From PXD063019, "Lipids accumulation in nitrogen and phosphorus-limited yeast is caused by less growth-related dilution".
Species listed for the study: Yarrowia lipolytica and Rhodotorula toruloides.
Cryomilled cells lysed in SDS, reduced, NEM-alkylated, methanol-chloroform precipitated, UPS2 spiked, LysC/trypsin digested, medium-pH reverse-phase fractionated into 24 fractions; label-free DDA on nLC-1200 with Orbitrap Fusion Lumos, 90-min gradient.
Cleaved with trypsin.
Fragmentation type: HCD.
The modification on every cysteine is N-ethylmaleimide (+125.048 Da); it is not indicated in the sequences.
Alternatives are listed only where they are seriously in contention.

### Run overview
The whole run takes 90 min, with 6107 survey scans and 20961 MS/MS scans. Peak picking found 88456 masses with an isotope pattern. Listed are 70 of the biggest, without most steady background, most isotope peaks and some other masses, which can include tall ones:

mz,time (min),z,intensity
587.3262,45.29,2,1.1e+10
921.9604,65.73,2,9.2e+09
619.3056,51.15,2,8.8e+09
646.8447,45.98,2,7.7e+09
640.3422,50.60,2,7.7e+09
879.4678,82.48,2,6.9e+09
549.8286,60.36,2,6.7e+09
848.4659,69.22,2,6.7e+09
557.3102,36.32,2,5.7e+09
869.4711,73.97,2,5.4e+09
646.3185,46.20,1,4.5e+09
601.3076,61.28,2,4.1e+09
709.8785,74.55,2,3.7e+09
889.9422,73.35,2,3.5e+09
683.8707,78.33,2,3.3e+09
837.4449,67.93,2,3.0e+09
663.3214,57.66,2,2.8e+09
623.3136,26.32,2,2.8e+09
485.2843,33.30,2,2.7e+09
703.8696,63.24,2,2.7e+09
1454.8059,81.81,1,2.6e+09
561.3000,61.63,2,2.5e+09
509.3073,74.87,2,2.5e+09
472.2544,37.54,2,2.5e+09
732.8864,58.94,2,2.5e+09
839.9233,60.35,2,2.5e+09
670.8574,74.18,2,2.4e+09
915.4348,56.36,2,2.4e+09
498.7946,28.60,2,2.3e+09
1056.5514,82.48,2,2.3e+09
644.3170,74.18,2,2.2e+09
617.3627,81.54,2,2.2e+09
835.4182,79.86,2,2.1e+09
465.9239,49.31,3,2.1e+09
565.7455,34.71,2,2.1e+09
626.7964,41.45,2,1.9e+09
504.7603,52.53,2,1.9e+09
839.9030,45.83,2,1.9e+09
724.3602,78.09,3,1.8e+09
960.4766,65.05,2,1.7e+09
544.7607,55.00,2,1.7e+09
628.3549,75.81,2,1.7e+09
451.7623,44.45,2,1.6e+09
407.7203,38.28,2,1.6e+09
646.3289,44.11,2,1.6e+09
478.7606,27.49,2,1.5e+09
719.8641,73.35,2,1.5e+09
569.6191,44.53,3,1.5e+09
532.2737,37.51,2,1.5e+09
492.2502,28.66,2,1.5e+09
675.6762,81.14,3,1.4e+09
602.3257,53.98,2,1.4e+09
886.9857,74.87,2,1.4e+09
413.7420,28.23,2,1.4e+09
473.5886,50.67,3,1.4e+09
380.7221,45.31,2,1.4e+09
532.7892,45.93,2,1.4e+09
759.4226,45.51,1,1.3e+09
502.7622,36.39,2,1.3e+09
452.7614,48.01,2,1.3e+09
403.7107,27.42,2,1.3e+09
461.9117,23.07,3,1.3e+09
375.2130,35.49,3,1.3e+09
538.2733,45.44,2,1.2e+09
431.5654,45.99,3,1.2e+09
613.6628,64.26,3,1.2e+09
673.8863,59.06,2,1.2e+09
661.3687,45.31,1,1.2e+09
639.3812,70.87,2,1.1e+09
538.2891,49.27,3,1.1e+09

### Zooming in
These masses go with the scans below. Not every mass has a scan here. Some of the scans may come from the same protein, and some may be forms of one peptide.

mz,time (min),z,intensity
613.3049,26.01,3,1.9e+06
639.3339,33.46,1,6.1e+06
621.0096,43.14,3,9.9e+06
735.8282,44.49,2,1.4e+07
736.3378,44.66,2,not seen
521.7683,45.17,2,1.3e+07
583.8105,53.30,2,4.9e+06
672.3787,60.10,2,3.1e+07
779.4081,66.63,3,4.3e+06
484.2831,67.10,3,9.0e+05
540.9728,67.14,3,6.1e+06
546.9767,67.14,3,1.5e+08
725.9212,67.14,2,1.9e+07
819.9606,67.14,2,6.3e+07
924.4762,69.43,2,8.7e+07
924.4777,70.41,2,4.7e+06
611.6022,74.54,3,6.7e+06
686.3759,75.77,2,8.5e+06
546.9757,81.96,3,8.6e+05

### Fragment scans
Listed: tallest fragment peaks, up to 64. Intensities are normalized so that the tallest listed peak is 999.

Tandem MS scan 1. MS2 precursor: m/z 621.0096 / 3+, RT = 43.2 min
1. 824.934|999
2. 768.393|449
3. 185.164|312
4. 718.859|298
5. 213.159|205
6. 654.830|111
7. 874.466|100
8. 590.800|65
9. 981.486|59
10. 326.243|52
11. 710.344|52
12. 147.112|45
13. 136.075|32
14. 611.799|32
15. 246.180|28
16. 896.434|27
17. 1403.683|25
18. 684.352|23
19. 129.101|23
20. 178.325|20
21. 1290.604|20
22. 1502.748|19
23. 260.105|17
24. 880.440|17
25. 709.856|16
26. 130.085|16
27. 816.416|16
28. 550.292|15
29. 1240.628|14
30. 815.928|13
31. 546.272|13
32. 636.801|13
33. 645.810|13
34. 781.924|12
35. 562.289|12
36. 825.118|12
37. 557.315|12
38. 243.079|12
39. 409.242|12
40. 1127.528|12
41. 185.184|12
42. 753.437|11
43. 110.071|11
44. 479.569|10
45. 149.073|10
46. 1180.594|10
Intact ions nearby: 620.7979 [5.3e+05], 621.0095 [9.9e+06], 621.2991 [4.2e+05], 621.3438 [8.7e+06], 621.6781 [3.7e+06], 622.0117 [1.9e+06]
Likeliest peptide: LVIVQQGARPDSSTYVK
Probability correct: 0.99
Source protein: BY PROTMAP: gi|342320486|gb|EGU12426.1| C-1-tetrahydrofolate synthase [Rhodotorula glutinis ATCC 204091] (FGENESH: predicted gene_7.245, A0A0K3CE32)
Peak assignments:
- y(1)-H2O, 129.101
- y(1)-NH3, 130.085
- immonium Y, 136.075
- y(1), 147.112
- a(2), 185.164
- b(2), 213.159
- y(2), 246.180
- b(3), 326.243
- y(3), 409.242
- y(15)+++, 550.292
- y(10)++, 562.289
- y(11)++, 590.800
- y(12)++, 654.830
- y(6), 684.352
- y(13)-H2O++, 709.856
- y(13)-NH3++, 710.344
- y(13)++, 718.859
- y(14)++, 768.393
- y(15)-H2O++, 815.928
- y(15)-NH3++, 816.416
- y(15)++, 824.934
- y(16)++, 874.466
- y(8), 896.434
- y(11), 1180.594

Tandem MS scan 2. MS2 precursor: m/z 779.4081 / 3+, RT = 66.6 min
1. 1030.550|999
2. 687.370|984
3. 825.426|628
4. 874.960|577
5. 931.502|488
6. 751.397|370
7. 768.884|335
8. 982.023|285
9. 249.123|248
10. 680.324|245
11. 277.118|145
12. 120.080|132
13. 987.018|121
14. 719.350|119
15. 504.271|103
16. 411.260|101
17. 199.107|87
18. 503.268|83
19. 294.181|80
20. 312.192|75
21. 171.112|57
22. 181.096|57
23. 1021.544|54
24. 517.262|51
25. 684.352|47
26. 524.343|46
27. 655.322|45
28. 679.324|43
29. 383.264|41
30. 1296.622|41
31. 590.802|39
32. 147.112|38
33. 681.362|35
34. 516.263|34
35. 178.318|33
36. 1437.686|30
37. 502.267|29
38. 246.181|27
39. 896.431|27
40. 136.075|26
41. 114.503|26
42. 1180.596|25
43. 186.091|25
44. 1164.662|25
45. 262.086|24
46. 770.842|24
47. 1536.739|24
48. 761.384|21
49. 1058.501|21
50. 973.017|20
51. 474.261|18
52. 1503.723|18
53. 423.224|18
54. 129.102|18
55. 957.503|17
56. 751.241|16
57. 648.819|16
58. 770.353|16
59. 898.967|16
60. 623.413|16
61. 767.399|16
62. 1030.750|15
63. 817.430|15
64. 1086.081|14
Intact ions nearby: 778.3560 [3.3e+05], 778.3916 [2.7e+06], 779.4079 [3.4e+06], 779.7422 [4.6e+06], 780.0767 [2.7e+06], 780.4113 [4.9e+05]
Compared with scan 1, this peptide measures about 475.20 Da heavier. The peaks in common include scan 1's y(1), y(2), y(6), y(8), y(11) and y(11)++.
Likeliest peptide: FEPTLVIVQQ[+0.9840]GARPDSSTYVK
Probability correct: 0.90
Also possible: FEPTLVIVQ[+0.9840]QGARPDSSTYVK [0.05]
Source protein: BY PROTMAP: gi|342320486|gb|EGU12426.1| C-1-tetrahydrofolate synthase [Rhodotorula glutinis ATCC 204091] (FGENESH: predicted gene_7.245, A0A0K3CE32)
Peak assignments under the best match:
- immonium F, 120.080
- y(1)-H2O, 129.102
- immonium Y, 136.075
- y(1), 147.112
- int(PT-CO), 171.112
- int(PT-H2O), 181.096
- int(PT), 199.107
- y(2), 246.181
- a(2), 249.123
- b(2), 277.118
- int(PTL-H2O), 294.181
- int(PTL), 312.192
- int(PTLV), 411.260
- int(PTLVI), 524.343
- y(11)++, 590.802
- int(PTLVIV), 623.413
- y(12)++, 655.322
- y(6), 684.352
- b(6), 687.370
- y(13)++, 719.350
- y(14)++, 768.884
- y(15)++, 825.426
- y(16)++, 874.960
- y(8), 896.431
- y(17)++, 931.502
- y(18)-H2O++, 973.017
- y(18)++, 982.023
- y(19)-H2O++, 1021.544
- y(19)++, 1030.550
- y(20)-H2O++, 1086.081
- y(11), 1180.596
- y(13), 1437.686

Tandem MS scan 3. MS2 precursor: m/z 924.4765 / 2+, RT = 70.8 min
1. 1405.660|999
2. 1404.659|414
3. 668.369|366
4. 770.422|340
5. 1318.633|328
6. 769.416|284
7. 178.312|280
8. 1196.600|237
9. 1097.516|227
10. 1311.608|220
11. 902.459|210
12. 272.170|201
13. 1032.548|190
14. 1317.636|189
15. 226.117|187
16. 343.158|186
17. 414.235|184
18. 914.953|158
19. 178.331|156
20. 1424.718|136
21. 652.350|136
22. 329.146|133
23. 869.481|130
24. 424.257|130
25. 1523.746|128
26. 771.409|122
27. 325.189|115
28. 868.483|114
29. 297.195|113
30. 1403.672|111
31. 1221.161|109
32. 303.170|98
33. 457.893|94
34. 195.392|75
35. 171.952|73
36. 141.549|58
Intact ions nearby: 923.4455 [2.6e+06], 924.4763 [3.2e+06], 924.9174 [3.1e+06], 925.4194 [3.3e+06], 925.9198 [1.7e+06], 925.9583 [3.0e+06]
Likeliest peptide: PGAVVIDVGTNYIADSTR
Probability correct: 0.90
Source protein: BY PROTMAP: gi|342320486|gb|EGU12426.1| C-1-tetrahydrofolate synthase [Rhodotorula glutinis ATCC 204091] (FGENESH: predicted gene_7.245, A0A0K3CE32)
Peak assignments:
- b(3), 226.117
- b(4), 325.189
- b(5), 424.257
- y(10), 1097.516
- y(11), 1196.600
- y(12), 1311.608
- y(13), 1424.718
- y(14), 1523.746

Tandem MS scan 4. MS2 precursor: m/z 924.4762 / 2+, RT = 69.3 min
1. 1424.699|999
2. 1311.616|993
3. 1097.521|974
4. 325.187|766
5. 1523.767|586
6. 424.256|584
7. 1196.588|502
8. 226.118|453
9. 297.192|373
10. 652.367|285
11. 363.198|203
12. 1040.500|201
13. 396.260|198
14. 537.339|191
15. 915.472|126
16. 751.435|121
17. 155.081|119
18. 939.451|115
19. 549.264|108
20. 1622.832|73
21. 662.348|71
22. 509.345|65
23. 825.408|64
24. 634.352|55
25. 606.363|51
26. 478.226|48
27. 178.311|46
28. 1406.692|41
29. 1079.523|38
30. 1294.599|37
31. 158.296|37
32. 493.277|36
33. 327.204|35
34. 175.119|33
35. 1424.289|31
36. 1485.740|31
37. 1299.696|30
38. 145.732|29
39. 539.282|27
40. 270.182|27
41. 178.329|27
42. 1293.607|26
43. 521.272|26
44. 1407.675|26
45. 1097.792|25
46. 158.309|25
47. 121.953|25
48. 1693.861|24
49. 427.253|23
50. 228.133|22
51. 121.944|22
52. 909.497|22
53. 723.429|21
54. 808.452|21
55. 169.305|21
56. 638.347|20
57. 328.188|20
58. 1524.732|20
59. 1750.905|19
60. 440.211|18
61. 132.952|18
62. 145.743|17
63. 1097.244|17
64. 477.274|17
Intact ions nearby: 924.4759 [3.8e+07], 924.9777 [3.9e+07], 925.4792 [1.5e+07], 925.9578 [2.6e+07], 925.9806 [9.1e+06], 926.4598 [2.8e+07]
The same precursor as scan 3. The peaks in common include that scan's b(3), b(4), b(5), y(10), y(11), y(12), y(13) and y(14).
Likeliest peptide: PGAVVIDVGTNYIADSTR
Probability correct: 0.99
Source protein: BY PROTMAP: gi|342320486|gb|EGU12426.1| C-1-tetrahydrofolate synthase [Rhodotorula glutinis ATCC 204091] (FGENESH: predicted gene_7.245, A0A0K3CE32)
Peak assignments:
- b(2), 155.081
- y(1), 175.119
- b(3), 226.118
- int(GAV), 228.133
- int(AVV), 270.182
- a(4), 297.192
- b(4), 325.187
- int(GAVV), 327.204
- int(VID), 328.188
- y(3), 363.198
- a(5), 396.260
- b(5), 424.256
- int(VVID), 427.253
- y(4), 478.226
- a(6), 509.345
- b(6), 537.339
- y(5), 549.264
- b(7)-H2O, 634.352
- b(7), 652.367
- y(6), 662.348
- b(8), 751.435
- b(9), 808.452
- y(7), 825.408
- b(10), 909.497
- p-H2O++, 915.472
- y(8), 939.451
- y(9), 1040.500
- y(10), 1097.521
- y(11), 1196.588
- y(12)-H2O, 1293.607
- y(12)-NH3, 1294.599
- b(13), 1299.696
- y(12), 1311.616
- y(13)-H2O, 1406.692
- y(13)-NH3, 1407.675
- y(13), 1424.699
- y(14), 1523.767
- y(15), 1622.832
- y(16), 1693.861
- y(17), 1750.905

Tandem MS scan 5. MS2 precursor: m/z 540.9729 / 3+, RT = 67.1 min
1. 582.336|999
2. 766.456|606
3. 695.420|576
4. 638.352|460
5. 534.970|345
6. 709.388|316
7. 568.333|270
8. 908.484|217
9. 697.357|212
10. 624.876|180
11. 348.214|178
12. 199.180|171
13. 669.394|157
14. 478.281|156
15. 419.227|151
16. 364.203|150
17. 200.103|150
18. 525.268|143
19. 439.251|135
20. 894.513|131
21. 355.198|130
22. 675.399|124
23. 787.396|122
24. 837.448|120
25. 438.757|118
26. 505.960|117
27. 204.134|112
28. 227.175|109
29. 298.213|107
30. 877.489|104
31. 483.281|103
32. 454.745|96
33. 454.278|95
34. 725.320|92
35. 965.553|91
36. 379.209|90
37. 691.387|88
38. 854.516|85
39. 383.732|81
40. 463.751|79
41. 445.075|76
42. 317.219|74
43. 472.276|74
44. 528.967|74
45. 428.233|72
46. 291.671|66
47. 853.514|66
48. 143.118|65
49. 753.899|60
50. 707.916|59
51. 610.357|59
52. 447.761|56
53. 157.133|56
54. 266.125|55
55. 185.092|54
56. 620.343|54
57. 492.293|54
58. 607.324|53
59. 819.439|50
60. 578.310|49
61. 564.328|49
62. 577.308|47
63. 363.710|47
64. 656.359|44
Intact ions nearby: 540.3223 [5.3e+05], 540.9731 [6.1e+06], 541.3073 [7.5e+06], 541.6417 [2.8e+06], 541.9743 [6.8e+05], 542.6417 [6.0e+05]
Likeliest peptide: STT[-18.0106]TIGLAQALGAHLGK
Probability correct: 0.35
Also possible: ST[-18.0106]TTIGLAQALGAHLGK [0.35]; S[-18.0106]TTTIGLAQALGAHLGK [0.20]
Source protein: BY PROTMAP: gi|342320486|gb|EGU12426.1| C-1-tetrahydrofolate synthase [Rhodotorula glutinis ATCC 204091] (FGENESH: predicted gene_7.245, A0A0K3CE32)
Peak assignments under the best match:
- int(TT[-18.0106]), 185.092
- int(AQ), 200.103
- y(2), 204.134
- int(GAH), 266.125
- y(6)++, 291.671
- y(3), 317.219
- y(7)++, 348.214
- int(T[-18.0106]TIG), 355.198
- int(LGAH), 379.209
- y(8)++, 383.732
- y(9)-NH3++, 439.251
- y(9)++, 447.761
- y(4), 454.278
- y(15)+++, 478.281
- y(10)++, 483.281
- b(6)-H2O, 525.268
- p-H2O+++, 534.970
- y(12)++, 568.333
- y(6), 582.336
- y(13)++, 624.876
- b(7)-H2O, 638.352
- b(7), 656.359
- y(14)++, 675.399
- y(7), 695.420
- y(15)-H2O++, 707.916
- b(15)++, 709.388
- y(8), 766.456
- b(9)-H2O, 837.448
- y(9)-NH3, 877.489
- y(9), 894.513
- b(10)-H2O, 908.484
- y(10), 965.553

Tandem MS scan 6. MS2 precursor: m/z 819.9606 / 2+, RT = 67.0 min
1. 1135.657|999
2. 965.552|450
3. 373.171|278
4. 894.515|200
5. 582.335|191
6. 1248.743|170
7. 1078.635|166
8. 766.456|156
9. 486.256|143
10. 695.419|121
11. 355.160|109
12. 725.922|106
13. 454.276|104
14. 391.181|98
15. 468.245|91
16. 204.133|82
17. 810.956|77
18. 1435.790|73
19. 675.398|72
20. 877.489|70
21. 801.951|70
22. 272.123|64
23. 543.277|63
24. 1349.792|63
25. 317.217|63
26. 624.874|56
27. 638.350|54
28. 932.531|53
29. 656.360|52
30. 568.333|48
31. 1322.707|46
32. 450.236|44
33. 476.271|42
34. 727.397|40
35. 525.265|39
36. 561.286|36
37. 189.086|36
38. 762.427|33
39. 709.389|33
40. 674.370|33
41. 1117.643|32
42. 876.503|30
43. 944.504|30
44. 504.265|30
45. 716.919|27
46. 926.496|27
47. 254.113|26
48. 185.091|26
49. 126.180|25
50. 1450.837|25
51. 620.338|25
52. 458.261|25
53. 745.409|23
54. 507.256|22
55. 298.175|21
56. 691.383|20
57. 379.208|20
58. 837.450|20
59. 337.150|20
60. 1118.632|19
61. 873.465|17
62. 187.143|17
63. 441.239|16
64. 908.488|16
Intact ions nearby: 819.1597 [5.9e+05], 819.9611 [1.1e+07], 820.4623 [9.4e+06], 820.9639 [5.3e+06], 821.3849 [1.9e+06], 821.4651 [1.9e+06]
Likeliest peptide: STTTIGLAQALGAHLGK
Probability correct: 0.99
Source protein: BY PROTMAP: gi|342320486|gb|EGU12426.1| C-1-tetrahydrofolate synthase [Rhodotorula glutinis ATCC 204091] (FGENESH: predicted gene_7.245, A0A0K3CE32)
Peak assignments:
- b(2), 189.086
- y(2), 204.133
- b(3)-H2O, 272.123
- y(3), 317.217
- b(4)-H2O, 373.171
- int(LGAH), 379.208
- b(4), 391.181
- y(4), 454.276
- a(5), 476.271
- b(5)-H2O, 486.256
- b(5), 504.265
- b(6)-H2O, 543.277
- b(6), 561.286
- y(12)++, 568.333
- y(6), 582.335
- y(13)++, 624.874
- b(7)-H2O, 656.360
- b(7), 674.370
- y(14)++, 675.398
- y(7), 695.419
- b(15)-H2O++, 709.389
- y(15)-H2O++, 716.919
- y(15)++, 725.922
- b(8)-H2O, 727.397
- b(8), 745.409
- y(8), 766.456
- p-H2O++, 810.956
- b(9), 873.465
- y(9)-NH3, 877.489
- y(9), 894.515
- b(10)-H2O, 926.496
- b(10), 944.504
- y(10), 965.552
- y(11), 1078.635
- y(12)-NH3, 1118.632
- y(12), 1135.657
- y(13), 1248.743
- b(14), 1322.707
- y(14), 1349.792
- b(15), 1435.790
- y(15), 1450.837

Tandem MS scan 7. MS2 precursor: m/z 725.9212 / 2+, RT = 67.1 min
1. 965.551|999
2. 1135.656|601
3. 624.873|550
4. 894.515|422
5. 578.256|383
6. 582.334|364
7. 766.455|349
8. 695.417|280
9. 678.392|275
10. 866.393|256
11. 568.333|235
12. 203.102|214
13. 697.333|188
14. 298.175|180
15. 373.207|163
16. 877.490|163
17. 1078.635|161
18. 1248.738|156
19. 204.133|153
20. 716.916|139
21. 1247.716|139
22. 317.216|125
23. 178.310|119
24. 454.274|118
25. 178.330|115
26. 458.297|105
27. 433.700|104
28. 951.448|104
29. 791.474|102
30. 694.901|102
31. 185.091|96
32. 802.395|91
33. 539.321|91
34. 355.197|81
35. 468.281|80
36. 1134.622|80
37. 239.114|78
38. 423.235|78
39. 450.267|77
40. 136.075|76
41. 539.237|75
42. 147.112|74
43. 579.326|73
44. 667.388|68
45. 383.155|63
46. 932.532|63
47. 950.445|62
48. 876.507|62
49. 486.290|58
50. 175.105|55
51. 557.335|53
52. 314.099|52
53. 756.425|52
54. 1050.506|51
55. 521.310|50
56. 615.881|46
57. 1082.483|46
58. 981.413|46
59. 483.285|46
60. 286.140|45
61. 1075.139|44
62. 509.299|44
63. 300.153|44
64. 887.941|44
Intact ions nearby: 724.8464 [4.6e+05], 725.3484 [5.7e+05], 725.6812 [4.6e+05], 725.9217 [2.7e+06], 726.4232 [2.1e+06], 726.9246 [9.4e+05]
Compared with scan 6, this peptide measures about 188.08 Da lighter. The two peak together, so the shorter may have broken off the longer in the ion source. Shared peaks include scan 6's y(8), y(9), y(10), y(11), y(12), y(12)++, y(13) and y(13)++. Moved by the same mass: that scan's b(4) to 203.102 (b(2) here), b(6) to 373.207 (b(4) here), b(7) to 486.290 (b(5) here), b(8) to 557.335 (b(6) here), b(10) to 756.425 (b(8) here).
Likeliest peptide: TTIGLAQALGAHLGK
Probability correct: 0.99
Source protein: BY PROTMAP: gi|342320486|gb|EGU12426.1| C-1-tetrahydrofolate synthase [Rhodotorula glutinis ATCC 204091] (FGENESH: predicted gene_7.245, A0A0K3CE32)
Peak assignments:
- y(1), 147.112
- a(2), 175.105
- b(2)-H2O, 185.091
- b(2), 203.102
- y(2), 204.133
- b(3)-H2O, 298.175
- y(3), 317.216
- b(4)-H2O, 355.197
- b(4), 373.207
- y(4), 454.274
- a(5), 458.297
- b(5)-H2O, 468.281
- y(10)++, 483.285
- b(5), 486.290
- b(6)-H2O, 539.321
- b(6), 557.335
- y(12)++, 568.333
- y(6), 582.334
- y(13)++, 624.873
- y(7)-NH3, 678.392
- y(7), 695.417
- p-H2O++, 716.916
- b(8), 756.425
- y(8), 766.455
- y(9)-NH3, 877.490
- y(9), 894.515
- y(10), 965.551
- y(11), 1078.635
- b(12), 1134.622
- y(12), 1135.656
- b(13), 1247.716
- y(13), 1248.738

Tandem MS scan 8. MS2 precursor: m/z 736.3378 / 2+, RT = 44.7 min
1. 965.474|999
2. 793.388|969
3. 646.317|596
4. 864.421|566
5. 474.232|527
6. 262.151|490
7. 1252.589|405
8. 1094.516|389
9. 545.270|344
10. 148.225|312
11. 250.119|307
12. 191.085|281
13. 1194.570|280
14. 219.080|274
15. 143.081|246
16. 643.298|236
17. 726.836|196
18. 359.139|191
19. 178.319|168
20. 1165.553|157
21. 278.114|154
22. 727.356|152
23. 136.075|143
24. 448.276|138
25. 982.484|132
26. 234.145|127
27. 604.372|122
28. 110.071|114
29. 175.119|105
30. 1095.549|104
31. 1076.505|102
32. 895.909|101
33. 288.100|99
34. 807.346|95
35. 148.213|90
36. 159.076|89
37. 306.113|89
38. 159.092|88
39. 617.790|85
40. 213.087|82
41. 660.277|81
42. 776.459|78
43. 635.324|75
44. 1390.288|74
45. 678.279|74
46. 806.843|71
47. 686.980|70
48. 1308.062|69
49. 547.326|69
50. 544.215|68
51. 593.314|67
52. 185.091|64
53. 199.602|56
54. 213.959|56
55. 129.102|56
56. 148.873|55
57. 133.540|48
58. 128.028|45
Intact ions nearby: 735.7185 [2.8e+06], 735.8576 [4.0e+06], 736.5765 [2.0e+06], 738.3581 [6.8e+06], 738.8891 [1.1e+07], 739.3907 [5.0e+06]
Likeliest peptide: SMSAETAFTAPDSR as its M+1 isotope
Probability correct: 0.90
Source protein: C6 transcription factor (Rt10032_c05g2509, A0A511KDV9)
Peak assignments:
- int(SA), 159.076
- y(1), 175.119
- a(2), 191.085
- int(PD), 213.087
- b(2), 219.080
- y(2), 262.151
- b(3)-H2O, 288.100
- b(3), 306.113
- b(4)-H2O, 359.139
- y(4), 474.232
- y(5), 545.270
- y(12)-H2O++, 617.790
- y(6), 646.317
- b(7), 678.279
- y(7), 793.388
- y(8), 864.421
- y(9), 965.474
- y(10)-H2O, 1076.505
- y(10), 1094.516
- y(11), 1165.553
- y(12), 1252.589

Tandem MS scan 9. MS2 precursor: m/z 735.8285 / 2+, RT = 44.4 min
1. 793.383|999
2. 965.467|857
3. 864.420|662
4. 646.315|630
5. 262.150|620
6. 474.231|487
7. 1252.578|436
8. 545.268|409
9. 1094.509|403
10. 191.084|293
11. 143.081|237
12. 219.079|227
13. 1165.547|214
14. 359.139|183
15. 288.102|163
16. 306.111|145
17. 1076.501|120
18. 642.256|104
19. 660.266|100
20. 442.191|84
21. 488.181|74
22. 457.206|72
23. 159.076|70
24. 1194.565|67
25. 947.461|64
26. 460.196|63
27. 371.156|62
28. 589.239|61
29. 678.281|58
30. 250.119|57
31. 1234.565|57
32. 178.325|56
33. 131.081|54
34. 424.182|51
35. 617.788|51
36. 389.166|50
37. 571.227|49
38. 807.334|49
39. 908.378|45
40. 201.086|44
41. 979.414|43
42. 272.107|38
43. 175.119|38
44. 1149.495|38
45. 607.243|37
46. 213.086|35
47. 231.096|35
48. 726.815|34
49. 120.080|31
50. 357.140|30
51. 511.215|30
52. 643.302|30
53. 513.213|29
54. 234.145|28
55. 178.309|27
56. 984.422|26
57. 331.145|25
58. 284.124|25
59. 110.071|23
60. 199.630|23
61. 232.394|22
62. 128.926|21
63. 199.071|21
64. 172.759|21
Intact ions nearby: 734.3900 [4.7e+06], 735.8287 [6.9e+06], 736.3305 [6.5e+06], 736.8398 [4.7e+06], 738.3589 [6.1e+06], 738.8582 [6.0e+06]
Likeliest peptide: SMSAETAFTAPDSR
Probability correct: 0.99
Source protein: C6 transcription factor (Rt10032_c05g2509, A0A511KDV9)
Peak assignments:
- immonium F, 120.080
- int(SA-CO), 131.081
- int(SA), 159.076
- y(1), 175.119
- a(2), 191.084
- int(AE), 201.086
- int(PD), 213.086
- b(2), 219.079
- int(ET), 231.096
- y(2), 262.150
- int(APD), 284.124
- b(3)-H2O, 288.102
- b(3), 306.111
- b(4)-H2O, 359.139
- int(APDS), 371.156
- int(SAET), 389.166
- y(4)-NH3, 457.206
- y(4), 474.231
- b(5)-H2O, 488.181
- y(5), 545.268
- b(6), 607.243
- y(12)-H2O++, 617.788
- y(6), 646.315
- b(7)-H2O, 660.266
- b(7), 678.281
- y(7), 793.383
- b(8)-H2O, 807.334
- y(8), 864.420
- b(9)-H2O, 908.378
- y(9)-H2O, 947.461
- y(9), 965.467
- b(10)-H2O, 979.414
- y(10)-H2O, 1076.501
- y(10), 1094.509
- y(11), 1165.547
- y(12)-H2O, 1234.565
- y(12), 1252.578

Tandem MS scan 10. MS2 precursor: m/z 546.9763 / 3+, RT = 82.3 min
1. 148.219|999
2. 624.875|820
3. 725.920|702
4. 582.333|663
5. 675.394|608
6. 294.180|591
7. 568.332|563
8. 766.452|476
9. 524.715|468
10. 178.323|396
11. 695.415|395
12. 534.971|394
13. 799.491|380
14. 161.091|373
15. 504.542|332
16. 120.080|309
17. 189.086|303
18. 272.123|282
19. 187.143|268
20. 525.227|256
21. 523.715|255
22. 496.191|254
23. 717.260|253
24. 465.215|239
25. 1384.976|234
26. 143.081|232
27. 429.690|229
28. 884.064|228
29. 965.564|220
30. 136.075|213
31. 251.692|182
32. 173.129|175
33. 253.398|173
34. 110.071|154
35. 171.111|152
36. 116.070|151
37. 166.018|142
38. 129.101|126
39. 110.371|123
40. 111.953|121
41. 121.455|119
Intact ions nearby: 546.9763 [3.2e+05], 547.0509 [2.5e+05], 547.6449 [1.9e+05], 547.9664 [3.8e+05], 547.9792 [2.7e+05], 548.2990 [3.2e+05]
Same neutral mass as scan 6, at another charge, but 15 min later. The peaks in common include that scan's b(2), y(6), y(7), y(8), y(12)++, y(13)++, y(14)++ and y(15)++.
Likeliest peptide: STTTIGLAQALGAHLGK
Probability correct: 0.99
Source protein: BY PROTMAP: gi|342320486|gb|EGU12426.1| C-1-tetrahydrofolate synthase [Rhodotorula glutinis ATCC 204091] (FGENESH: predicted gene_7.245, A0A0K3CE32)
Peak assignments:
- immonium H, 110.071
- y(1)-H2O, 129.101
- a(2), 161.091
- int(IG), 171.111
- b(2), 189.086
- b(3)-H2O, 272.123
- y(12)++, 568.332
- y(6), 582.333
- y(13)++, 624.875
- y(14)++, 675.394
- y(7), 695.415
- y(15)++, 725.920
- y(8), 766.452

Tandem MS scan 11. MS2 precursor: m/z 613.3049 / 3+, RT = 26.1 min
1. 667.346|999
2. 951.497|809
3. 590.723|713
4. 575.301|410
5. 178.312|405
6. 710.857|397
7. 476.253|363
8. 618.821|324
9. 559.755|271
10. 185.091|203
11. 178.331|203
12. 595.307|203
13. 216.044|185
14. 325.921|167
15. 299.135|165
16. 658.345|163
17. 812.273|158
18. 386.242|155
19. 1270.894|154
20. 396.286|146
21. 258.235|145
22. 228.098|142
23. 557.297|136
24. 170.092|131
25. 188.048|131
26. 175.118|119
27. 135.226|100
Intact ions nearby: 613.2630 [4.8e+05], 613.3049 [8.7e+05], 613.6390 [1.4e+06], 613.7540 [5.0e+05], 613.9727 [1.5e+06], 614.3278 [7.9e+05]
Likeliest peptide: SASATSPSPTPSTGSHPLR
Probability correct: 0.90
Source protein: CnHHK4 protein (AAT19DRAFT_11443, A0A2S9ZWT2)
Peak assignments:
- y(1), 175.118
- int(SP), 185.091
- b(3)-H2O, 228.098
- b(4)-H2O, 299.135
- y(9)++, 476.253
- y(11)++, 575.301
- y(12)++, 618.821
- y(13)-H2O++, 658.345
- y(13)++, 667.346
- y(14)++, 710.857
- y(9), 951.497

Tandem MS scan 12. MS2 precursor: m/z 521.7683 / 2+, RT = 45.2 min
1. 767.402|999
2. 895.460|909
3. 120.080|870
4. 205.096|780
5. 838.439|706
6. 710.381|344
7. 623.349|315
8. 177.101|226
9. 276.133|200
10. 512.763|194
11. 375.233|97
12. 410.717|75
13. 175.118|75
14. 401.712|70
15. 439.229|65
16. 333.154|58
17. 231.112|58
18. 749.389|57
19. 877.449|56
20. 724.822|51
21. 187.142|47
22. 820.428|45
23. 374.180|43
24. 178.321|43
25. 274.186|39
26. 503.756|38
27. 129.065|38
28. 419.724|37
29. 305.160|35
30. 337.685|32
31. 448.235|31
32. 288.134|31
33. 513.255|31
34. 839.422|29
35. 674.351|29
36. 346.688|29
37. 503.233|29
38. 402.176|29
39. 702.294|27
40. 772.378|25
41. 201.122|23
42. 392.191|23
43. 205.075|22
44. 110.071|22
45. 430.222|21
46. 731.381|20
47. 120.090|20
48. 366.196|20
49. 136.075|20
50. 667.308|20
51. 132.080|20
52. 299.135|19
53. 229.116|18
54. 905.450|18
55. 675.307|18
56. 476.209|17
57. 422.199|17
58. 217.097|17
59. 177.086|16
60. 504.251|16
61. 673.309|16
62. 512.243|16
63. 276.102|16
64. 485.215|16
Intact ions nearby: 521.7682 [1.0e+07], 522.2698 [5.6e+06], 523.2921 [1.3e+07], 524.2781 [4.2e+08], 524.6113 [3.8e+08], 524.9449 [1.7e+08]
Likeliest peptide: FGAGSTFTVR
Probability correct: 0.99
Source protein: CnHHK4 protein (AAT19DRAFT_11443, A0A2S9ZWT2)
Peak assignments:
- immonium F, 120.080
- int(GA), 129.065
- y(1), 175.118
- a(2), 177.101
- int(TV), 201.122
- b(2), 205.096
- y(2), 274.186
- b(3), 276.133
- a(4), 305.160
- b(4), 333.154
- y(6)-H2O++, 346.688
- y(3), 375.233
- b(5)-H2O, 402.176
- y(8)-H2O++, 410.717
- y(8)++, 419.724
- y(9)-H2O++, 439.229
- y(9)++, 448.235
- p-H2O++, 512.763
- p-NH3++, 513.255
- y(5), 623.349
- y(6), 710.381
- y(7)-H2O, 749.389
- y(7), 767.402
- y(8)-H2O, 820.428
- y(8), 838.439
- y(9)-H2O, 877.449
- y(9), 895.460

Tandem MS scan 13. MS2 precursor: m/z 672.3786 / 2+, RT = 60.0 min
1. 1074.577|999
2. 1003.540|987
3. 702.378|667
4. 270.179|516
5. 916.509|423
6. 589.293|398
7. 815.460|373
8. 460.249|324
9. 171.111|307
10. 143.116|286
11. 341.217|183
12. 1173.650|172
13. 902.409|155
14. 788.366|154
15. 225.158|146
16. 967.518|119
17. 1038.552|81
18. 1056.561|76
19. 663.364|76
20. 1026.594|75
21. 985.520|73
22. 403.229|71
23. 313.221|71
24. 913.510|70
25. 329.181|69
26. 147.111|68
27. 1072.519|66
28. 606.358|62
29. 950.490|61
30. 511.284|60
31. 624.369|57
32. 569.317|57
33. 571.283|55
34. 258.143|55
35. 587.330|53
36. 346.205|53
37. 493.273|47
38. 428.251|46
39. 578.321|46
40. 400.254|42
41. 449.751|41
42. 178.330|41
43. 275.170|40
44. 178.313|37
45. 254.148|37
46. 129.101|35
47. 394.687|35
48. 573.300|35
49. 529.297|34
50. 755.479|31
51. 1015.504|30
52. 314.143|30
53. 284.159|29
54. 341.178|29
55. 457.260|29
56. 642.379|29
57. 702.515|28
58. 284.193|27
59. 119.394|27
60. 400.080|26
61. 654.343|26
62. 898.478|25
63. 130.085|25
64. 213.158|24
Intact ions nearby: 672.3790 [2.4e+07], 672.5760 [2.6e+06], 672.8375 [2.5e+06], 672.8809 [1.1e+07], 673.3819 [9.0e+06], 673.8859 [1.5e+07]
Likeliest peptide: GLVASTLLEGGAQK
Probability correct: 0.99
Source protein: CnHHK4 protein (AAT19DRAFT_11443, A0A2S9ZWT2)
Peak assignments:
- y(1)-H2O, 129.101
- y(1)-NH3, 130.085
- a(2), 143.116
- y(1), 147.111
- b(2), 171.111
- int(LV), 213.158
- y(2)-NH3, 258.143
- b(3), 270.179
- y(2), 275.170
- a(4), 313.221
- int(GGAQ), 314.143
- y(3)-NH3, 329.181
- b(4), 341.217
- y(3), 346.205
- a(5), 400.254
- y(4), 403.229
- b(5), 428.251
- y(9)-H2O++, 449.751
- y(5), 460.249
- y(10)-H2O++, 493.273
- b(6)-H2O, 511.284
- b(6), 529.297
- y(6)-H2O, 571.283
- y(12)-H2O++, 578.321
- y(12)++, 587.330
- y(6), 589.293
- b(7)-H2O, 624.369
- b(7), 642.379
- p-H2O++, 663.364
- y(7), 702.378
- y(8), 815.460
- y(9), 916.509
- y(10)-H2O, 985.520
- y(10), 1003.540
- y(11)-H2O, 1056.561
- y(11), 1074.577
- y(12), 1173.650

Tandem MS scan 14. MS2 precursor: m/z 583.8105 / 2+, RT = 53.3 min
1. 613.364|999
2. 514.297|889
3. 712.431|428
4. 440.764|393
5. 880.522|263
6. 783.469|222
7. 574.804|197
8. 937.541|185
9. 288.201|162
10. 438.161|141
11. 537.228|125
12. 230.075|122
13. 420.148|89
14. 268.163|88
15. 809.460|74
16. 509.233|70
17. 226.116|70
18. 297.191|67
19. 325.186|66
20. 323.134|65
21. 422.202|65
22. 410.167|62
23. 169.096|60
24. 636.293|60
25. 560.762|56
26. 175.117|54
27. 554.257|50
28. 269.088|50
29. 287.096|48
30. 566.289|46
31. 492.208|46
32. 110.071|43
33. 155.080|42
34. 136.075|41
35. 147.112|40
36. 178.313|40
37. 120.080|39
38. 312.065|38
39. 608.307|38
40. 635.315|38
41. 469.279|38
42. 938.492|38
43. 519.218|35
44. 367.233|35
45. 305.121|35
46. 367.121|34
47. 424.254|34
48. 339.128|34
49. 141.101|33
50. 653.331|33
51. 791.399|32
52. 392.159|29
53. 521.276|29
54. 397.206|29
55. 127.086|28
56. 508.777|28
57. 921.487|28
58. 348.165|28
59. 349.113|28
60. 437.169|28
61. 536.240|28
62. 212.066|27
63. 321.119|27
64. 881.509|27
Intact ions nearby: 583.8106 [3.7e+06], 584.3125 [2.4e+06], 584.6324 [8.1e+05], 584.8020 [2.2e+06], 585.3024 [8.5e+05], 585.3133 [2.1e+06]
Likeliest peptide: DNGPAVVPELR
Probability correct: 0.99
Source protein: RHTO0S25e01970g1_1 (RHTO0S_25e01970g, A0A061BMY4)
Peak assignments:
- int(GP-CO), 127.086
- int(PA-CO), 141.101
- int(GP), 155.080
- int(PA), 169.096
- y(1), 175.117
- b(2)-H2O, 212.066
- int(GPA), 226.116
- b(2), 230.075
- int(PAV), 268.163
- b(3)-H2O, 269.088
- b(3), 287.096
- y(2), 288.201
- int(GPAV), 325.186
- b(4)-NH3, 367.121
- int(PAVV), 367.233
- b(5)-NH3, 438.161
- y(8)++, 440.764
- y(9)++, 469.279
- y(4), 514.297
- b(6)-H2O, 536.240
- b(6)-NH3, 537.228
- b(6), 554.257
- p-H2O++, 574.804
- y(5), 613.364
- b(7)-H2O, 635.315
- b(7)-NH3, 636.293
- y(6), 712.431
- y(7), 783.469
- y(8), 880.522
- y(9), 937.541

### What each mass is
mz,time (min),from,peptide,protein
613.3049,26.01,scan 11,SASATSPSPTPSTGSHPLR,CnHHK4 protein (A0A2S9ZWT2)
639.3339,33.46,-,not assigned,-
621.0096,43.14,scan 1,LVIVQQGARPDSSTYVK,BY PROTMAP: gi|342320486|gb|EGU12426.1| C-1-tetrahydrofolate synthase [Rhodotorula glutinis ATCC 204091] (A0A0K3CE32)
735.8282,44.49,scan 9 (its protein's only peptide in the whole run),SMSAETAFTAPDSR,C6 transcription factor (A0A511KDV9) (rests on one peptide)
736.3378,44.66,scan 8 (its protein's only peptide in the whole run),SMSAETAFTAPDSR as its M+1 isotope,C6 transcription factor (A0A511KDV9) (rests on one peptide)
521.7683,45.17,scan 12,FGAGSTFTVR,CnHHK4 protein (A0A2S9ZWT2)
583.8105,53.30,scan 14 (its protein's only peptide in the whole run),DNGPAVVPELR,RHTO0S25e01970g1_1 (A0A061BMY4) (rests on one peptide)
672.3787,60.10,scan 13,GLVASTLLEGGAQK,CnHHK4 protein (A0A2S9ZWT2)
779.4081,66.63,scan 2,FEPTLVIVQQ[+0.9840]GARPDSSTYVK (site uncertain),BY PROTMAP: gi|342320486|gb|EGU12426.1| C-1-tetrahydrofolate synthase [Rhodotorula glutinis ATCC 204091] (A0A0K3CE32)
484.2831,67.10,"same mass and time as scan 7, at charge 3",TTIGLAQALGAHLGK,BY PROTMAP: gi|342320486|gb|EGU12426.1| C-1-tetrahydrofolate synthase [Rhodotorula glutinis ATCC 204091] (A0A0K3CE32)
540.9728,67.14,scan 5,STT[-18.0106]TIGLAQALGAHLGK (site uncertain),BY PROTMAP: gi|342320486|gb|EGU12426.1| C-1-tetrahydrofolate synthase [Rhodotorula glutinis ATCC 204091] (A0A0K3CE32)
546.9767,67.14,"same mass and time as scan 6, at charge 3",STTTIGLAQALGAHLGK,BY PROTMAP: gi|342320486|gb|EGU12426.1| C-1-tetrahydrofolate synthase [Rhodotorula glutinis ATCC 204091] (A0A0K3CE32)
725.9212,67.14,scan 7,TTIGLAQALGAHLGK,BY PROTMAP: gi|342320486|gb|EGU12426.1| C-1-tetrahydrofolate synthase [Rhodotorula glutinis ATCC 204091] (A0A0K3CE32)
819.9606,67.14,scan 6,STTTIGLAQALGAHLGK,BY PROTMAP: gi|342320486|gb|EGU12426.1| C-1-tetrahydrofolate synthase [Rhodotorula glutinis ATCC 204091] (A0A0K3CE32)
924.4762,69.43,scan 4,PGAVVIDVGTNYIADSTR,BY PROTMAP: gi|342320486|gb|EGU12426.1| C-1-tetrahydrofolate synthase [Rhodotorula glutinis ATCC 204091] (A0A0K3CE32)
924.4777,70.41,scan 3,PGAVVIDVGTNYIADSTR,BY PROTMAP: gi|342320486|gb|EGU12426.1| C-1-tetrahydrofolate synthase [Rhodotorula glutinis ATCC 204091] (A0A0K3CE32)
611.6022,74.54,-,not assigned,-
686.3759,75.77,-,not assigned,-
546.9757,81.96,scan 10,STTTIGLAQALGAHLGK,BY PROTMAP: gi|342320486|gb|EGU12426.1| C-1-tetrahydrofolate synthase [Rhodotorula glutinis ATCC 204091] (A0A0K3CE32)

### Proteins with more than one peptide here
- Scans 1, 2, 3, 4, 5, 6, 7 and 10: 5 peptides of BY PROTMAP: gi|342320486|gb|EGU12426.1| C-1-tetrahydrofolate synthase [Rhodotorula glutinis ATCC 204091] (FGENESH: predicted gene_7.245, A0A0K3CE32). These scans cover residues 100-120, 299-316 and 455-471 of its 1029 residues.
- Scans 11, 12 and 13: 3 peptides of CnHHK4 protein (AAT19DRAFT_11443, A0A2S9ZWT2). These scans cover residues 148-161, 1683-1692 and 2390-2408 of its 2546 residues.